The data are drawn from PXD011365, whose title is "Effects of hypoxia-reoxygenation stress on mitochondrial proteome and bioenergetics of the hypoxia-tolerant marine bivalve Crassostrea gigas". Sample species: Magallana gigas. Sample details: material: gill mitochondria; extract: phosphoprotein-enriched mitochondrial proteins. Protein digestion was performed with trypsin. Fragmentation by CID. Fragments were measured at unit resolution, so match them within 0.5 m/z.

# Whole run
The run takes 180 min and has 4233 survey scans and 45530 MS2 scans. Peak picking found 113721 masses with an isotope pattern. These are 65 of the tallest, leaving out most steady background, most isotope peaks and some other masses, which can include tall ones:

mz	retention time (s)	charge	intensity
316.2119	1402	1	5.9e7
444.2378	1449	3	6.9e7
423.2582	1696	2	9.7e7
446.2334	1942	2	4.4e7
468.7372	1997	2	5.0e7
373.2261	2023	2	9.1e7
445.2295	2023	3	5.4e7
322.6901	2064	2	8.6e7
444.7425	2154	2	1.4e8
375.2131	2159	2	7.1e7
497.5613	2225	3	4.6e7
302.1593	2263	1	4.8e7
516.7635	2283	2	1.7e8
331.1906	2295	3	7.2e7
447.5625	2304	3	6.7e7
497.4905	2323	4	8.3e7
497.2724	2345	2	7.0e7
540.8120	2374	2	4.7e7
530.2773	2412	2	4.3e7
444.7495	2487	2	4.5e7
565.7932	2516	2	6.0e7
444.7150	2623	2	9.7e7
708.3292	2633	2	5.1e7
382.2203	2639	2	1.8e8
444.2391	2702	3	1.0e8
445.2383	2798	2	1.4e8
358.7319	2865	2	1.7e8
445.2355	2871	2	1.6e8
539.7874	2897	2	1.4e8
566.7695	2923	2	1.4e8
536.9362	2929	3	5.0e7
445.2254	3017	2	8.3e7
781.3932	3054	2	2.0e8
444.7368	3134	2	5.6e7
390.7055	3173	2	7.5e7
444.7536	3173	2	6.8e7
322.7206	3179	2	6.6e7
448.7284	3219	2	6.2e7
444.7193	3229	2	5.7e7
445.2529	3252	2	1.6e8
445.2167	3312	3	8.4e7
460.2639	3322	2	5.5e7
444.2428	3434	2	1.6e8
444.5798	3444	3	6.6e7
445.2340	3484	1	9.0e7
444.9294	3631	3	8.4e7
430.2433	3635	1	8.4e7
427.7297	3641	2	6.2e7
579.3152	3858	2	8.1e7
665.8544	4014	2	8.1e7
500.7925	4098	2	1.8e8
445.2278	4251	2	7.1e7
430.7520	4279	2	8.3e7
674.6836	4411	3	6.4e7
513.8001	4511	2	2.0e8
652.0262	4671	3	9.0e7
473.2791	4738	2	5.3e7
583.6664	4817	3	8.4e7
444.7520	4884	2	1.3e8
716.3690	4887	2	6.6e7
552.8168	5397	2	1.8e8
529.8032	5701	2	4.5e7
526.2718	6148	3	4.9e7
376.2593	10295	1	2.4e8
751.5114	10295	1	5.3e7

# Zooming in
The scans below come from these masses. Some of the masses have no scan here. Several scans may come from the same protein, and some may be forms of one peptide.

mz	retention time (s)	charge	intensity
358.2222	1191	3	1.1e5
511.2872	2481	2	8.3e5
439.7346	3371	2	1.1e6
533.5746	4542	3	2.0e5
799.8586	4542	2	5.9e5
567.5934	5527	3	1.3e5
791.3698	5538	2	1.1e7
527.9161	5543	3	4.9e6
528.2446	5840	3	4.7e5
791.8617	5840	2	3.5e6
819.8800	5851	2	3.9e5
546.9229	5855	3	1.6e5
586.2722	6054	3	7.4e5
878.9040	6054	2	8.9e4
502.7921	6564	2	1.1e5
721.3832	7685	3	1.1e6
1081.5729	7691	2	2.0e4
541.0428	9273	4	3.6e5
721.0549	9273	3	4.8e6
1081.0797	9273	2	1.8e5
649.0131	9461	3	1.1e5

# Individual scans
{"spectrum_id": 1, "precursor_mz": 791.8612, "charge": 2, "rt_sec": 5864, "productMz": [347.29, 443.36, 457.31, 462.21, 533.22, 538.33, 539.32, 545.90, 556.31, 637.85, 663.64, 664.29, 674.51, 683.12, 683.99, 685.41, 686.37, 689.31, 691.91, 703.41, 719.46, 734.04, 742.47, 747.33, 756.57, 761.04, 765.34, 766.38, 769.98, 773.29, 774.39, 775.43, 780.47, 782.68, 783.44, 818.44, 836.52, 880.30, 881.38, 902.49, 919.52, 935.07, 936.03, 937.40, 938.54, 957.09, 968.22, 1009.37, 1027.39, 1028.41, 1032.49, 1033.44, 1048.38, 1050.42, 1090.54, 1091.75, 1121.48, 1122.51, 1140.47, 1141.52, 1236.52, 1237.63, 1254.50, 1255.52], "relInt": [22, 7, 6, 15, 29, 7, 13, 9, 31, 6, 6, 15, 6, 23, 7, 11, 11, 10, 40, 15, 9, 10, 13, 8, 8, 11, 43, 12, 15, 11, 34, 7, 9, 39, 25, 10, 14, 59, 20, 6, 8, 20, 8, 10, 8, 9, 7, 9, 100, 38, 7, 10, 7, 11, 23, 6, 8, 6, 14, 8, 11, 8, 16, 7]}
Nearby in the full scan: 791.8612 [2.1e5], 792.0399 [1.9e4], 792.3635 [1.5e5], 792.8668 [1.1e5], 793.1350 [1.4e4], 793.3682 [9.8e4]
Peptide: VTQNLFDTMADN[+0.9840]GR [strong, 95%]
Source protein: Oligomycin sensitivity conferral protein (A0A8W8J504, Magallana gigas)
Peaks accounted for: [(1027.39, "y9"), (880.30, "y8"), (765.34, "y7"), (691.91, "y12 2+"), (782.68, "prec-H2O 2+"), (1028.41, "y9 isotope"), (556.31, "b5"), (533.22, "y5"), (347.29, "y3"), (881.38, "y8 isotope"), (1254.50, "y11"), (462.21, "y4"), (664.29, "y6"), (703.41, "b6"), (1140.47, "y10"), (539.32, "b5-NH3"), (742.47, "y13 2+"), (766.38, "y7 isotope"), (685.41, "b6-H2O"), (1050.42, "b9"), (1236.52, "b11"), (1033.44, "b9-NH3"), (818.44, "b7"), (1009.37, "y9-H2O"), (1121.48, "b10"), (1237.63, "b11 isotope"), (747.33, "y7-H2O"), (919.52, "b8"), (1141.52, "y10 isotope"), (1255.52, "y11 isotope"), (1032.49, "b9-H2O"), (538.33, "b5-H2O"), (443.36, "b4"), (902.49, "b8-NH3")]

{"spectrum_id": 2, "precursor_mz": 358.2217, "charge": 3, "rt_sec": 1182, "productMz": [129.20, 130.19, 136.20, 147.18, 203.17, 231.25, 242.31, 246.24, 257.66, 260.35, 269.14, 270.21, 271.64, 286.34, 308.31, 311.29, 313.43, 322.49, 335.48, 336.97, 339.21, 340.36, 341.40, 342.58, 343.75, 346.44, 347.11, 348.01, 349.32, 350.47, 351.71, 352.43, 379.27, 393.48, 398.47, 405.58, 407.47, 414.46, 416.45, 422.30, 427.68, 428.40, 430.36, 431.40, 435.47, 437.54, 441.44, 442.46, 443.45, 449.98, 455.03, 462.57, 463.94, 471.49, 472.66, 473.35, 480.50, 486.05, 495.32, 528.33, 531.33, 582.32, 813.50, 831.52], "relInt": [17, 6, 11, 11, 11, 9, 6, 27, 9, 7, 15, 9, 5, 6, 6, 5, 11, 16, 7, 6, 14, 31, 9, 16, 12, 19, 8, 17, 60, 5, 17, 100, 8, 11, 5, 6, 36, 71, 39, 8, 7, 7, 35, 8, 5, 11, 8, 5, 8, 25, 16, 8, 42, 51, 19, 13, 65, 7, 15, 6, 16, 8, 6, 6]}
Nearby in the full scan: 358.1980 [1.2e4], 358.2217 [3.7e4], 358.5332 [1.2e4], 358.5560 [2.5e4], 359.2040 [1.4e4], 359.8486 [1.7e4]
Peptide: IKHYTGILK [very strong, 99%]
Source protein: Oligomycin sensitivity conferral protein (A0A8W8J504, Magallana gigas)
Peaks accounted for: [(352.43, "prec-H2O 3+"), (480.50, "y8 2+"), (463.94, "b8 2+"), (416.45, "y7 2+"), (407.47, "b7 2+"), (430.36, "y4"), (348.01, "y6 2+"), (129.20, "y1-H2O"), (531.33, "y5"), (322.49, "b5 2+"), (136.20, "imm(Y)"), (313.43, "b5-H2O 2+"), (147.18, "y1"), (379.27, "b3"), (431.40, "y4 isotope"), (260.35, "y2"), (813.50, "b7"), (831.52, "y7"), (271.64, "b4 2+")]

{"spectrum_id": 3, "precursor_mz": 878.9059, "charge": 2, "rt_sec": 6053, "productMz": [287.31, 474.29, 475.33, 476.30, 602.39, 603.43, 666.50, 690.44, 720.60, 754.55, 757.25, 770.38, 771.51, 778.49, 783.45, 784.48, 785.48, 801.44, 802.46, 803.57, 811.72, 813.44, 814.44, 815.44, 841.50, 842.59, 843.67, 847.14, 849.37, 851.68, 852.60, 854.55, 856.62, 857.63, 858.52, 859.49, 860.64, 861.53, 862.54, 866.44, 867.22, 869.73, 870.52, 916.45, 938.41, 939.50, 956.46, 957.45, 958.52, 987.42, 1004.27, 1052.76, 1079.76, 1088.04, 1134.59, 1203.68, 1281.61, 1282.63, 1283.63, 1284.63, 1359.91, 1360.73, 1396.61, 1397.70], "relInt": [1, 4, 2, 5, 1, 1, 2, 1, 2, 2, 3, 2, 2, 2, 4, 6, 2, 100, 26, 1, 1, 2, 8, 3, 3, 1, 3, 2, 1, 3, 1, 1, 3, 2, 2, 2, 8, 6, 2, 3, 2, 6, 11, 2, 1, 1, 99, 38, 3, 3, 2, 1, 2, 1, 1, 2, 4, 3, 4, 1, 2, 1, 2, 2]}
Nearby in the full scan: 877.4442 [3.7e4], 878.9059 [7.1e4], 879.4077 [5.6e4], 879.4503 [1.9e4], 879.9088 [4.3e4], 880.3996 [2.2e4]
Peptide: [+57.0215]-FRDFFADPTENANR [moderate, 70%]
Source protein: Oligomycin sensitivity conferral protein (A0A8W8J504, Magallana gigas), if the peptide is right
Peaks accounted for: [(801.44, "y7"), (956.46, "b7"), (957.45, "b7 isotope"), (802.46, "y7 isotope"), (784.48, "y7-NH3"), (476.30, "b3"), (474.29, "y4"), (1281.61, "y11"), (1283.63, "b10"), (783.45, "y7-H2O"), (1282.63, "y11 isotope"), (987.42, "y9"), (841.50, "b6"), (916.45, "y8"), (785.48, "y7-NH3 isotope"), (842.59, "b6 isotope"), (1284.63, "b10 isotope")]

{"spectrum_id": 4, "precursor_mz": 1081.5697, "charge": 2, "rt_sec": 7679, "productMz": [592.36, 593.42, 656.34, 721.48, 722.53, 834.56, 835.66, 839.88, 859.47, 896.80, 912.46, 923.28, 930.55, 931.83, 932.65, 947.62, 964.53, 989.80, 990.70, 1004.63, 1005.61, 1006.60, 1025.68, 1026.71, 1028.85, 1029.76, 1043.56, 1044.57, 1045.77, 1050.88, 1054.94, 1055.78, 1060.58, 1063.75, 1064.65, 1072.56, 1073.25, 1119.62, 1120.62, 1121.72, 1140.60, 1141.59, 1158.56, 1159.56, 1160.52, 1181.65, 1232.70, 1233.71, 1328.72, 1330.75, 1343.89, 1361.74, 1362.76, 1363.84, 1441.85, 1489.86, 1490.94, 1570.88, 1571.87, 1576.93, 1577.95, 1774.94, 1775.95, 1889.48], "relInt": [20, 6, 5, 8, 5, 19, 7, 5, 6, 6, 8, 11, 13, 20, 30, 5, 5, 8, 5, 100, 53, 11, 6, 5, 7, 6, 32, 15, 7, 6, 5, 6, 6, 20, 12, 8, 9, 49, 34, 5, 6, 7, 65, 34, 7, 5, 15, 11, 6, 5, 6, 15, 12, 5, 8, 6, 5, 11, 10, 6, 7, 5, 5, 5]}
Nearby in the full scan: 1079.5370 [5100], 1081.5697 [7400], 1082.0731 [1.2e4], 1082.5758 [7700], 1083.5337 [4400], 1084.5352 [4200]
Peptide: ALDANTSKELN[+0.9840]GILEGFLQK [very strong, 99%]
Source protein: Oligomycin sensitivity conferral protein (A0A8W8J504, Magallana gigas)
Peaks accounted for: [(1004.63, "y9"), (1158.56, "b11"), (1005.61, "y9 isotope"), (1119.62, "y10"), (1120.62, "y10 isotope"), (1159.56, "b11 isotope"), (1043.56, "b10"), (931.83, "y17 2+"), (592.36, "y5"), (834.56, "y7"), (1232.70, "y11"), (1044.57, "b10 isotope"), (1361.74, "y12"), (930.55, "b9 or y8-NH3"), (1362.76, "y12 isotope"), (1233.71, "y11 isotope"), (923.28, "y17-H2O 2+"), (1570.88, "b15"), (1571.87, "b15 isotope"), (721.48, "y6"), (1441.85, "b14"), (1072.56, "prec-H2O 2+"), (912.46, "b9-H2O"), (1141.59, "b11-NH3"), (835.66, "y7 isotope"), (1577.95, "y14 isotope"), (1328.72, "b13"), (1140.60, "b11-H2O"), (1576.93, "y14"), (593.42, "y5 isotope"), (1343.89, "y12-H2O"), (1025.68, "b10-H2O"), (1489.86, "y13"), (656.34, "b7-NH3"), (947.62, "y8"), (1490.94, "y13 isotope"), (722.53, "y6 isotope")]

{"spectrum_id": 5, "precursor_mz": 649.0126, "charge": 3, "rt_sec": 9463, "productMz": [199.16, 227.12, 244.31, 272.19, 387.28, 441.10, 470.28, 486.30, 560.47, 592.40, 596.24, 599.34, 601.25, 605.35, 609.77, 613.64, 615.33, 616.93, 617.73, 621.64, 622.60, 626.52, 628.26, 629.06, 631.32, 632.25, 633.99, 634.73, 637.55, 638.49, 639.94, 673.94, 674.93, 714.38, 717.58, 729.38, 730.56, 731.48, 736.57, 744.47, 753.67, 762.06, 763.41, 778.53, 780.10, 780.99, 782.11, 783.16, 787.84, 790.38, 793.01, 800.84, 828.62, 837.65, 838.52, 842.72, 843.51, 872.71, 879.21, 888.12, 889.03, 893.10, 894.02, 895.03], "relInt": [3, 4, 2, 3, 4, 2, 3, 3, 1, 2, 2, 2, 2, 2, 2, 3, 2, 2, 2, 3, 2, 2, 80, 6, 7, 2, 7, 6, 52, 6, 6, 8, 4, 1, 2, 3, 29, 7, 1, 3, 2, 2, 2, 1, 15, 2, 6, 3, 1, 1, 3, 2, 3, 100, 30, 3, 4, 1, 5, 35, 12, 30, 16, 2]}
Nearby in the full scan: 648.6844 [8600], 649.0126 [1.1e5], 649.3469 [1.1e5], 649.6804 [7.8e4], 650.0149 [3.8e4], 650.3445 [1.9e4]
Peptide: [+57.0215]-LTDVINLYLELMSAHR [strong, 85%]
Source protein: Oligomycin sensitivity conferral protein (A0A8W8J504, Magallana gigas)
Peaks accounted for: [(837.65, "y14 2+"), (888.12, "y15 2+"), (730.56, "y12 2+"), (780.10, "y13 2+"), (673.94, "y11 2+"), (782.11, "b13 2+"), (843.51, "y7"), (387.28, "b3"), (470.28, "y4"), (486.30, "b4"), (272.19, "b2"), (599.34, "b5"), (601.25, "y5")]

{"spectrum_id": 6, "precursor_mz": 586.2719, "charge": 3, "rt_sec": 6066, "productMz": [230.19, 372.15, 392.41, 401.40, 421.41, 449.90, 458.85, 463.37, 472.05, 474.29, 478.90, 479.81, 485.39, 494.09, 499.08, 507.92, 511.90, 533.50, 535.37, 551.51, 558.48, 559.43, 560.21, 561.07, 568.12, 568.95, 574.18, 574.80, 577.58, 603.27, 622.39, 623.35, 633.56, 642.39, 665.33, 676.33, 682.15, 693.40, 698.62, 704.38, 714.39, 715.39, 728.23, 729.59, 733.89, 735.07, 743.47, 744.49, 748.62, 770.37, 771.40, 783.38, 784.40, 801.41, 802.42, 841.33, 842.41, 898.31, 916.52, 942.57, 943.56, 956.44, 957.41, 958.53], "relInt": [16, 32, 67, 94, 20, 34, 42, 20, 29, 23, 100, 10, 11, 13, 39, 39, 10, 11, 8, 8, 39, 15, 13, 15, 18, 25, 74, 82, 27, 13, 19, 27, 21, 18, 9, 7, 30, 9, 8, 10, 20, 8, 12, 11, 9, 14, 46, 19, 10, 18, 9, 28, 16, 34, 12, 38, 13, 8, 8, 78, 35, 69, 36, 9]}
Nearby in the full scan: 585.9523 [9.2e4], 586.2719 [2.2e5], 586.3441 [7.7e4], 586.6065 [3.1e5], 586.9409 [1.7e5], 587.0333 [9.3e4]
Peptide: [+57.0215]-FRDFFADPTENANR [moderate, 65%]
Source protein: Oligomycin sensitivity conferral protein (A0A8W8J504, Magallana gigas), if the peptide is right
Peaks accounted for: [(478.90, "b7 2+"), (401.40, "y7 2+"), (956.44, "b7"), (458.85, "y8 2+"), (841.33, "b6"), (957.41, "b7 isotope"), (801.41, "y7"), (623.35, "b4"), (568.95, "b9-H2O 2+"), (474.29, "y4"), (421.41, "b6 2+"), (642.39, "b10 2+"), (568.12, "y10 2+"), (770.37, "b5"), (735.07, "b12 2+"), (842.41, "b6 isotope"), (603.27, "y5"), (802.42, "y7 isotope"), (704.38, "y6"), (771.40, "b5 isotope"), (916.52, "y8"), (898.31, "y8-H2O"), (698.62, "y12 2+")]

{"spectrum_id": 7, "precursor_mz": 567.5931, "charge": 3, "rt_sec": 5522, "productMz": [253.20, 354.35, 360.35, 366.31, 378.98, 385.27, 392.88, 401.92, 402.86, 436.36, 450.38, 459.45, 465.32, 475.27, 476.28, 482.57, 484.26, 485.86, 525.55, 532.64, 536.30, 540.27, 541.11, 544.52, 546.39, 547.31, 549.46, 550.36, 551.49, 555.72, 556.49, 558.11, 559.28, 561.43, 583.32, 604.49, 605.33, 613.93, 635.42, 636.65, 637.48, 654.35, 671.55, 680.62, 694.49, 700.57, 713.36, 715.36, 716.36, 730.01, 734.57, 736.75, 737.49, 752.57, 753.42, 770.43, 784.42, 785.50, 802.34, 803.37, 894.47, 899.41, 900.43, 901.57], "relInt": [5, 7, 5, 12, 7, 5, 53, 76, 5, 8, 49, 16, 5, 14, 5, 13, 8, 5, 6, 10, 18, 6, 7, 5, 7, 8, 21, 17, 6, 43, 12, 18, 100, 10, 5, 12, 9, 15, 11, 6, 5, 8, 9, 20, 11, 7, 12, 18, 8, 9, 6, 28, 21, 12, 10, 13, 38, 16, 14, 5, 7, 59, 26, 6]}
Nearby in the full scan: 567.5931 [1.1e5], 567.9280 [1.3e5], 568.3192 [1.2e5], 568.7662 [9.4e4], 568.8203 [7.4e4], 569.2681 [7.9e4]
Peptide: FRDFFADPTEN[+0.9840]ANR [moderate, 70%]; or FRDFFADPTENAN[+0.9840]R [very weak, 10%]
The doubt is over which residue is modified.
Source protein: Oligomycin sensitivity conferral protein (A0A8W8J504, Magallana gigas), if the peptide is right
Peaks accounted for, taking the likeliest candidate: [(559.28, "y10-H2O 2+"), (401.92, "y7 2+"), (899.41, "b7"), (392.88, "b6 2+"), (450.38, "b7 2+"), (784.42, "b6"), (900.43, "b7 isotope"), (549.46, "b9 2+"), (785.50, "b6 isotope"), (459.45, "y8 2+"), (613.93, "b10 2+"), (802.34, "y7"), (475.27, "y4"), (713.36, "b5"), (671.55, "b11 2+"), (803.37, "y7 isotope"), (476.28, "y4 isotope"), (360.35, "y3")]

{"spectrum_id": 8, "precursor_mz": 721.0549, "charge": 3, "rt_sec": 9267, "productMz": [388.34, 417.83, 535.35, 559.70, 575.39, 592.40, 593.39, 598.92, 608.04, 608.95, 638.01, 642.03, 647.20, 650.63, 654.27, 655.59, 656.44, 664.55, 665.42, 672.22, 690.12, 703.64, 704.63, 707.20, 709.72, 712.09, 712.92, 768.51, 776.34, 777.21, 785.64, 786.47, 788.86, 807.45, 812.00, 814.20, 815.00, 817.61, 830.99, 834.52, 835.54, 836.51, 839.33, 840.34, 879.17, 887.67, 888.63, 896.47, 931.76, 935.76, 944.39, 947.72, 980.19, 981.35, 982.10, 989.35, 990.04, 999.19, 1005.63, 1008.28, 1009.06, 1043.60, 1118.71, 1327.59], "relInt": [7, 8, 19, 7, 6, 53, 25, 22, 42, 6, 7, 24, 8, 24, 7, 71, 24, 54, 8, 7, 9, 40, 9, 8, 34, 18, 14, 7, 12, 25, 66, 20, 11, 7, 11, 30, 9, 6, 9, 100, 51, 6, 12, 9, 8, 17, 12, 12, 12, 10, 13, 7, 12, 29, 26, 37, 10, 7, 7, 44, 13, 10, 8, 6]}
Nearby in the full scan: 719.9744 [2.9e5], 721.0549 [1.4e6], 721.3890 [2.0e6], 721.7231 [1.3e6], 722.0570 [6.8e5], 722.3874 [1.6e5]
Compared with scan 4, the neutral mass is about 0.98 Da lighter. The peaks in common include that scan's b10, y5, y7, y8 and y17 2+.
Peptide: ALDANTSKELNGILEGFLQK [very strong, 99%]
Source protein: Oligomycin sensitivity conferral protein (A0A8W8J504, Magallana gigas)
Peaks accounted for: [(834.52, "y7"), (655.59, "b13-H2O 2+"), (785.64, "b15 2+"), (664.55, "b13 2+"), (592.40, "y5"), (835.54, "y7 isotope"), (1008.28, "b19 2+"), (608.04, "b12 2+"), (989.35, "y18 2+"), (814.20, "b16 2+"), (593.39, "y5 isotope"), (598.92, "b12-H2O 2+"), (535.35, "y4"), (712.09, "b14-H2O 2+"), (887.67, "b17 2+"), (944.39, "b18 2+"), (980.19, "y18-H2O 2+"), (839.33, "y15 2+"), (896.47, "y16 2+"), (931.76, "y17 2+"), (788.86, "y14 2+"), (1043.60, "b10"), (417.83, "y7 2+"), (1118.71, "y10"), (947.72, "y8"), (999.19, "b19-H2O 2+"), (388.34, "y3"), (1327.59, "b13"), (575.39, "y5-NH3"), (817.61, "y7-NH3")]

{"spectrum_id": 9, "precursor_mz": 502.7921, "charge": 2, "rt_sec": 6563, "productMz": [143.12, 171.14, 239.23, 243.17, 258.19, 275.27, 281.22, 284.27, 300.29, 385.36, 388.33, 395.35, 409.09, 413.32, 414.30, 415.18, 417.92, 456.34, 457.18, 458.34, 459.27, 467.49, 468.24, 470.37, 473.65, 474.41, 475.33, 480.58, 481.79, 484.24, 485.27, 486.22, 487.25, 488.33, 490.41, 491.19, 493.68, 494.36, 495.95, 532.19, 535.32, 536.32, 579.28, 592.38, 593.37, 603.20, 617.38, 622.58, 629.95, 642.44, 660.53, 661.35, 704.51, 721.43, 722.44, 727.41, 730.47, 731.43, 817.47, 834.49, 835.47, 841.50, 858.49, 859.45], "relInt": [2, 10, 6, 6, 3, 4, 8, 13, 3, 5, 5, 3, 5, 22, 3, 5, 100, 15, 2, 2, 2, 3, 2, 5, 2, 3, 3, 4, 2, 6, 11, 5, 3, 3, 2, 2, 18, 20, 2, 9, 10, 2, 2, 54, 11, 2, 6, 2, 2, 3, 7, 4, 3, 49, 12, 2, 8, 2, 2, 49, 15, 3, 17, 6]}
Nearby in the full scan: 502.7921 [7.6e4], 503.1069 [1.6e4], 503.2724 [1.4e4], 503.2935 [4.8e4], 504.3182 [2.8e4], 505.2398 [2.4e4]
Against scan 8, this peptide measures about 1156.57 Da lighter. Shared peaks include scan 8's y3, y4, y5, y7 and y7 2+. Moved by the same mass: scan 8's b13 to 171.14 (b2 here).
Peptide: GILEGFLQK [very strong, 99%]
Source protein: Oligomycin sensitivity conferral protein (A0A8W8J504, Magallana gigas)
Peaks accounted for: [(417.92, "y7 2+"), (592.38, "y5"), (834.49, "y7"), (721.43, "y6"), (413.32, "b4"), (493.68, "prec-H2O 2+"), (858.49, "b8"), (835.47, "y7 isotope"), (284.27, "b3"), (722.44, "y6 isotope"), (593.37, "y5 isotope"), (535.32, "y4"), (171.14, "b2"), (730.47, "b7"), (617.38, "b6"), (859.45, "b8 isotope"), (388.33, "y3"), (470.37, "b5"), (275.27, "y2"), (395.35, "b4-H2O"), (474.41, "y8 2+"), (414.30, "b4 isotope"), (258.19, "y2-NH3"), (841.50, "b8-NH3"), (731.43, "b7 isotope"), (817.47, "y7-NH3"), (143.12, "a2"), (536.32, "y4 isotope")]

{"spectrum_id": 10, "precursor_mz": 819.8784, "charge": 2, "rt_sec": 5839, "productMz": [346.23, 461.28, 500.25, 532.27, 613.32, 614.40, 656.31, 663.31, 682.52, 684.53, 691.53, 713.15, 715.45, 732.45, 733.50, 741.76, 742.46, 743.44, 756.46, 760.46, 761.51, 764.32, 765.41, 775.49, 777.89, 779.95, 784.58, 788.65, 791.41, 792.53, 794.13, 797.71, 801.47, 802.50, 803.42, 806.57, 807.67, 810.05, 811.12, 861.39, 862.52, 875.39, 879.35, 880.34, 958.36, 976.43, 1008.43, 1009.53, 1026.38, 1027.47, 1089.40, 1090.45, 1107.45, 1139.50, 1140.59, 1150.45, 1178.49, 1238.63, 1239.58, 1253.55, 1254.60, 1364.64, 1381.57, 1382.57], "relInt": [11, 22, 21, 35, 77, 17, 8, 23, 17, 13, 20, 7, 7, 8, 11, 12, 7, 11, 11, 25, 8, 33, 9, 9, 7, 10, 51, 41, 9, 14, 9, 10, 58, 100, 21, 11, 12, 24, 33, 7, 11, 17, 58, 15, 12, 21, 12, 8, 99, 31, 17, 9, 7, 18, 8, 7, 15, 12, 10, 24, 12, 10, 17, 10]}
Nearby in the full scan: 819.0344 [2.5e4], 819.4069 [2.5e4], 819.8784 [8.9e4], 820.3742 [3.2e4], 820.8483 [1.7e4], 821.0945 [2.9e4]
Peptide: [+57.0215]-VTQNLFDTMADNGR [strong, 85%]
Source protein: Oligomycin sensitivity conferral protein (A0A8W8J504, Magallana gigas)
Peaks accounted for: [(1026.38, "y9"), (613.32, "b5"), (879.35, "y8"), (532.27, "y5"), (811.12, "prec-H2O 2+"), (764.32, "y7"), (1027.47, "y9 isotope"), (760.46, "b6"), (1253.55, "y11"), (663.31, "y6"), (461.28, "y4"), (500.25, "b4"), (976.43, "b8"), (691.53, "y12 2+"), (1139.50, "y10"), (875.39, "b7"), (1381.57, "y12"), (1089.40, "b9-H2O"), (614.40, "b5 isotope"), (1178.49, "b10"), (880.34, "y8 isotope"), (1254.60, "y11 isotope"), (741.76, "y13 2+"), (958.36, "b8-H2O"), (1008.43, "y9-H2O"), (346.23, "y3"), (743.44, "b6-NH3"), (1382.57, "y12 isotope"), (765.41, "y7 isotope"), (732.45, "a6"), (1009.53, "y9-H2O isotope"), (761.51, "b6 isotope"), (1140.59, "y10 isotope"), (861.39, "y8-H2O"), (1107.45, "b9"), (1150.45, "a10"), (742.46, "b6-H2O")]

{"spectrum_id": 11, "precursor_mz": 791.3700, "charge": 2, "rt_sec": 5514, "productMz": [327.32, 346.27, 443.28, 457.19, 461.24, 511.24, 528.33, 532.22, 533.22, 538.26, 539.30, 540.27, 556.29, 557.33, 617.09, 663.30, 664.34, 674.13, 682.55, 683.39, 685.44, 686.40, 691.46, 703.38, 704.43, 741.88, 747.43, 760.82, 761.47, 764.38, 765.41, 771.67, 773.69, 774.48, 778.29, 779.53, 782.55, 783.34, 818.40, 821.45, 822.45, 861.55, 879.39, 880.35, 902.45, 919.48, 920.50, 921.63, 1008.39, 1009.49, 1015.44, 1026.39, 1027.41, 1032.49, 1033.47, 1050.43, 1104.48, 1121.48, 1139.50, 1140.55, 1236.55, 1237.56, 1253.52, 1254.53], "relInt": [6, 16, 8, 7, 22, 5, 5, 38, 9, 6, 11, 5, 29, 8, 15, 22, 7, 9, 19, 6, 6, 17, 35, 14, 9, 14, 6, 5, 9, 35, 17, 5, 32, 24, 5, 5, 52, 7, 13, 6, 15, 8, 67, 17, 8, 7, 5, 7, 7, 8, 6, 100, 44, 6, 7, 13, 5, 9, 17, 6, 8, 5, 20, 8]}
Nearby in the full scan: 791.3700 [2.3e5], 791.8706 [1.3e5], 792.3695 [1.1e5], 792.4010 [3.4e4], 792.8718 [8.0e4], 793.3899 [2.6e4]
Relative to scan 10, the neutral mass is about 57.02 Da lighter. Shared peaks include that scan's y6, y7, y8, y9, y10, y11, y12 2+ and y13 2+. Moved by the same mass: scan 10's b5 to 556.29, b6 to 703.38, b7 to 818.40, b8 to 919.48, b9 to 1050.43.
Peptide: VTQNLFDTMADNGR [very strong, 99%]
Source protein: Oligomycin sensitivity conferral protein (A0A8W8J504, Magallana gigas)
Peaks accounted for: [(1026.39, "y9"), (879.39, "y8"), (782.55, "prec-H2O 2+"), (1027.41, "y9 isotope"), (532.22, "y5"), (691.46, "y12 2+"), (764.38, "y7"), (556.29, "b5"), (663.30, "y6"), (461.24, "y4"), (1253.52, "y11"), (682.55, "y12-H2O 2+"), (1139.50, "y10"), (880.35, "y8 isotope"), (686.40, "b6-NH3"), (765.41, "y7 isotope"), (346.27, "y3"), (741.88, "y13 2+"), (703.38, "b6"), (818.40, "b7"), (1050.43, "b9"), (539.30, "b5-NH3"), (533.22, "y5 isotope"), (1121.48, "b10"), (1009.49, "y9-NH3"), (1254.53, "y11 isotope"), (902.45, "b8-NH3"), (557.33, "b5 isotope"), (919.48, "b8"), (664.34, "y6 isotope"), (1008.39, "y9-H2O"), (1033.47, "b9-NH3"), (1140.55, "y10 isotope"), (538.26, "b5-H2O"), (685.44, "b6-H2O"), (1032.49, "b9-H2O"), (528.33, "a5"), (1104.48, "b10-NH3"), (540.27, "b5-NH3 isotope")]

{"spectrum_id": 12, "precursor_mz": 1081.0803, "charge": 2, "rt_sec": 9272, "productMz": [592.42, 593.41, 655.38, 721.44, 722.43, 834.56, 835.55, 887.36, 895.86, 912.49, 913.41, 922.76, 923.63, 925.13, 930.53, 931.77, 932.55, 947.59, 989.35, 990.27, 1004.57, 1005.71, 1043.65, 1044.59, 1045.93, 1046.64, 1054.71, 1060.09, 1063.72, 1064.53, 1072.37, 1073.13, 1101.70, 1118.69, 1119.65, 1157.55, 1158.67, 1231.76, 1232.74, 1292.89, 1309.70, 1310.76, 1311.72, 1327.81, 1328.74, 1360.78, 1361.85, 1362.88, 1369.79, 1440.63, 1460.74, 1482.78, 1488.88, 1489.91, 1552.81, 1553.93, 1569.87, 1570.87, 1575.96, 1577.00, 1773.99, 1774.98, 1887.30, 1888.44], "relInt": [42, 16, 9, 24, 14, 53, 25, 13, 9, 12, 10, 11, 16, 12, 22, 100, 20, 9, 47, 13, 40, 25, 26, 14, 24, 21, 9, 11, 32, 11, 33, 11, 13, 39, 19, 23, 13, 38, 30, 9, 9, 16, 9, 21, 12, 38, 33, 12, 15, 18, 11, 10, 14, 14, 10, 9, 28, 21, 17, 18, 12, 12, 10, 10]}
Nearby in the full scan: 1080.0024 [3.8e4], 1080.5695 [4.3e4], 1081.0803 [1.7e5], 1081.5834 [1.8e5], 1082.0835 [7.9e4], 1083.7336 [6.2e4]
Same neutral mass as scan 8, at another charge and at about the same time. Shared peaks include that scan's b10, b13, y5, y7, y8, y10, y17 2+ and y18 2+.
Peptide: ALDANTSKELNGILEGFLQK [very strong, 99%]
Source protein: Oligomycin sensitivity conferral protein (A0A8W8J504, Magallana gigas)
Peaks accounted for: [(931.77, "y17 2+"), (834.56, "y7"), (989.35, "y18 2+"), (592.42, "y5"), (1004.57, "y9"), (1118.69, "y10"), (1231.76, "y11"), (1360.78, "y12"), (1072.37, "prec-H2O 2+"), (1361.85, "y12 isotope"), (1232.74, "y11 isotope"), (1569.87, "b15"), (1043.65, "b10"), (1005.71, "y9 isotope"), (835.55, "y7 isotope"), (721.44, "y6"), (1157.55, "b11"), (930.53, "b9"), (1570.87, "b15 isotope"), (1327.81, "b13"), (1119.65, "y10 isotope"), (1577.00, "y14 isotope"), (1575.96, "y14"), (593.41, "y5 isotope"), (1310.76, "b13-NH3"), (1488.88, "y13"), (1489.91, "y13 isotope"), (1044.59, "b10 isotope"), (722.43, "y6 isotope"), (1158.67, "b11 isotope"), (1101.70, "y10-NH3"), (912.49, "b9-H2O"), (1328.74, "b13 isotope"), (1774.98, "b17 isotope"), (1773.99, "b17"), (1552.81, "b15-NH3"), (655.38, "b7-H2O"), (947.59, "y8"), (1309.70, "b13-H2O"), (1311.72, "b13-NH3 isotope"), (1553.93, "b15-NH3 isotope")]

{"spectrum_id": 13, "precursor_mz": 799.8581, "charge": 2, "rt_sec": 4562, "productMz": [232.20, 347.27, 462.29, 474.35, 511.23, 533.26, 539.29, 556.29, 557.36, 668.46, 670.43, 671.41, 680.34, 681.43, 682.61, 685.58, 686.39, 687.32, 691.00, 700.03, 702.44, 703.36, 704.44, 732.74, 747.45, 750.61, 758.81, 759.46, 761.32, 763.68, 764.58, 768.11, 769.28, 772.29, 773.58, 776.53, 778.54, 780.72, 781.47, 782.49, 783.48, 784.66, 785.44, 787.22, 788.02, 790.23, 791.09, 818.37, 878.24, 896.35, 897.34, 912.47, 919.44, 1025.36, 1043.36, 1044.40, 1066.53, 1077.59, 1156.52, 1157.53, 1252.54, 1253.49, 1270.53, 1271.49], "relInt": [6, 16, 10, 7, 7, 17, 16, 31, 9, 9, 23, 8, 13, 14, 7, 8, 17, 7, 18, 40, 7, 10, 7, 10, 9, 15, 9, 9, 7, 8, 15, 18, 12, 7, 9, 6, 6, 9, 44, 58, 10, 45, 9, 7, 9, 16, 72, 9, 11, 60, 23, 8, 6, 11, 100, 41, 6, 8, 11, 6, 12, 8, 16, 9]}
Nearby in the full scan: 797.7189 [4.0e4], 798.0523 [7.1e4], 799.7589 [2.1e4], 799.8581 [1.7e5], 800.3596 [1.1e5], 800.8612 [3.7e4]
Relative to scan 1, the neutral mass is about 15.99 Da heavier. Recurring here: that scan's b5, b6, b7, b8, y3, y4 and y5. Moved by the same mass: scan 1's b9 to 1066.53, b11 to 1252.54, y6 to 680.34, y7 to 781.47, y8 to 896.35.
Peptide: VTQNLFDTM[+15.9949]ADN[+0.9840]GR [very strong, 98%]
Source protein: Oligomycin sensitivity conferral protein (A0A8W8J504, Magallana gigas)
Peaks accounted for: [(1043.36, "y9"), (791.09, "prec-H2O 2+"), (896.35, "y8"), (781.47, "y7"), (1044.40, "y9 isotope"), (700.03, "y12 2+"), (556.29, "b5"), (897.34, "y8 isotope"), (691.00, "y12-H2O 2+"), (686.39, "b6-NH3"), (533.26, "y5"), (539.29, "b5-NH3"), (347.27, "y3"), (1270.53, "y11"), (750.61, "y13 2+"), (680.34, "y6"), (1252.54, "b11"), (1156.52, "y10"), (703.36, "b6"), (462.29, "y4"), (818.37, "b7"), (1271.49, "y11 isotope"), (557.36, "b5 isotope"), (687.32, "b6-NH3 isotope"), (919.44, "b8"), (232.20, "y2"), (1157.53, "y10 isotope"), (1066.53, "b9")]

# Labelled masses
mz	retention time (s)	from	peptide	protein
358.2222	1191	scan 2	IKHYTGILK	Oligomycin sensitivity conferral protein (A0A8W8J504)
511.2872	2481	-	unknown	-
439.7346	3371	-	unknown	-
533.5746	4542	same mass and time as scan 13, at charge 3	VTQNLFDTM[+15.9949]ADN[+0.9840]GR	Oligomycin sensitivity conferral protein (A0A8W8J504)
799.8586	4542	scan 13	VTQNLFDTM[+15.9949]ADN[+0.9840]GR	Oligomycin sensitivity conferral protein (A0A8W8J504)
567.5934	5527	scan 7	FRDFFADPTEN[+0.9840]ANR (uncertain)	Oligomycin sensitivity conferral protein (A0A8W8J504), if the peptide is right
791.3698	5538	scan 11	VTQNLFDTMADNGR	Oligomycin sensitivity conferral protein (A0A8W8J504)
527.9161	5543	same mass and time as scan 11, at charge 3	VTQNLFDTMADNGR	Oligomycin sensitivity conferral protein (A0A8W8J504)
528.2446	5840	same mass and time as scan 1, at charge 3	VTQNLFDTMADN[+0.9840]GR	Oligomycin sensitivity conferral protein (A0A8W8J504)
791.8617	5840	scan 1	VTQNLFDTMADN[+0.9840]GR	Oligomycin sensitivity conferral protein (A0A8W8J504)
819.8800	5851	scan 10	[+57.0215]-VTQNLFDTMADNGR	Oligomycin sensitivity conferral protein (A0A8W8J504)
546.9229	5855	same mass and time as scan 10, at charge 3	[+57.0215]-VTQNLFDTMADNGR	Oligomycin sensitivity conferral protein (A0A8W8J504)
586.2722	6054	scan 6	[+57.0215]-FRDFFADPTENANR (uncertain)	Oligomycin sensitivity conferral protein (A0A8W8J504), if the peptide is right
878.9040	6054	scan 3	[+57.0215]-FRDFFADPTENANR (uncertain)	Oligomycin sensitivity conferral protein (A0A8W8J504), if the peptide is right
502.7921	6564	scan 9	GILEGFLQK	Oligomycin sensitivity conferral protein (A0A8W8J504)
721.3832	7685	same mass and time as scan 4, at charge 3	ALDANTSKELN[+0.9840]GILEGFLQK	Oligomycin sensitivity conferral protein (A0A8W8J504)
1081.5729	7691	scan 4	ALDANTSKELN[+0.9840]GILEGFLQK	Oligomycin sensitivity conferral protein (A0A8W8J504)
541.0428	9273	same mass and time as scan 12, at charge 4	ALDANTSKELNGILEGFLQK	Oligomycin sensitivity conferral protein (A0A8W8J504)
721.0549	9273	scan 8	ALDANTSKELNGILEGFLQK	Oligomycin sensitivity conferral protein (A0A8W8J504)
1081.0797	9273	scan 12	ALDANTSKELNGILEGFLQK	Oligomycin sensitivity conferral protein (A0A8W8J504)
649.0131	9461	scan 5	[+57.0215]-LTDVINLYLELMSAHR	Oligomycin sensitivity conferral protein (A0A8W8J504)

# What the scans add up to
- Scans 1, 2, 4, 5, 8, 9, 10, 11, 12 and 13: 5 peptides of Oligomycin sensitivity conferral protein (A0A8W8J504, Magallana gigas). These scans cover residues 100-113, 117-132, 144-163 and 198-206 of its 210 residues. Scans 3, 6 and 7 may belong here too.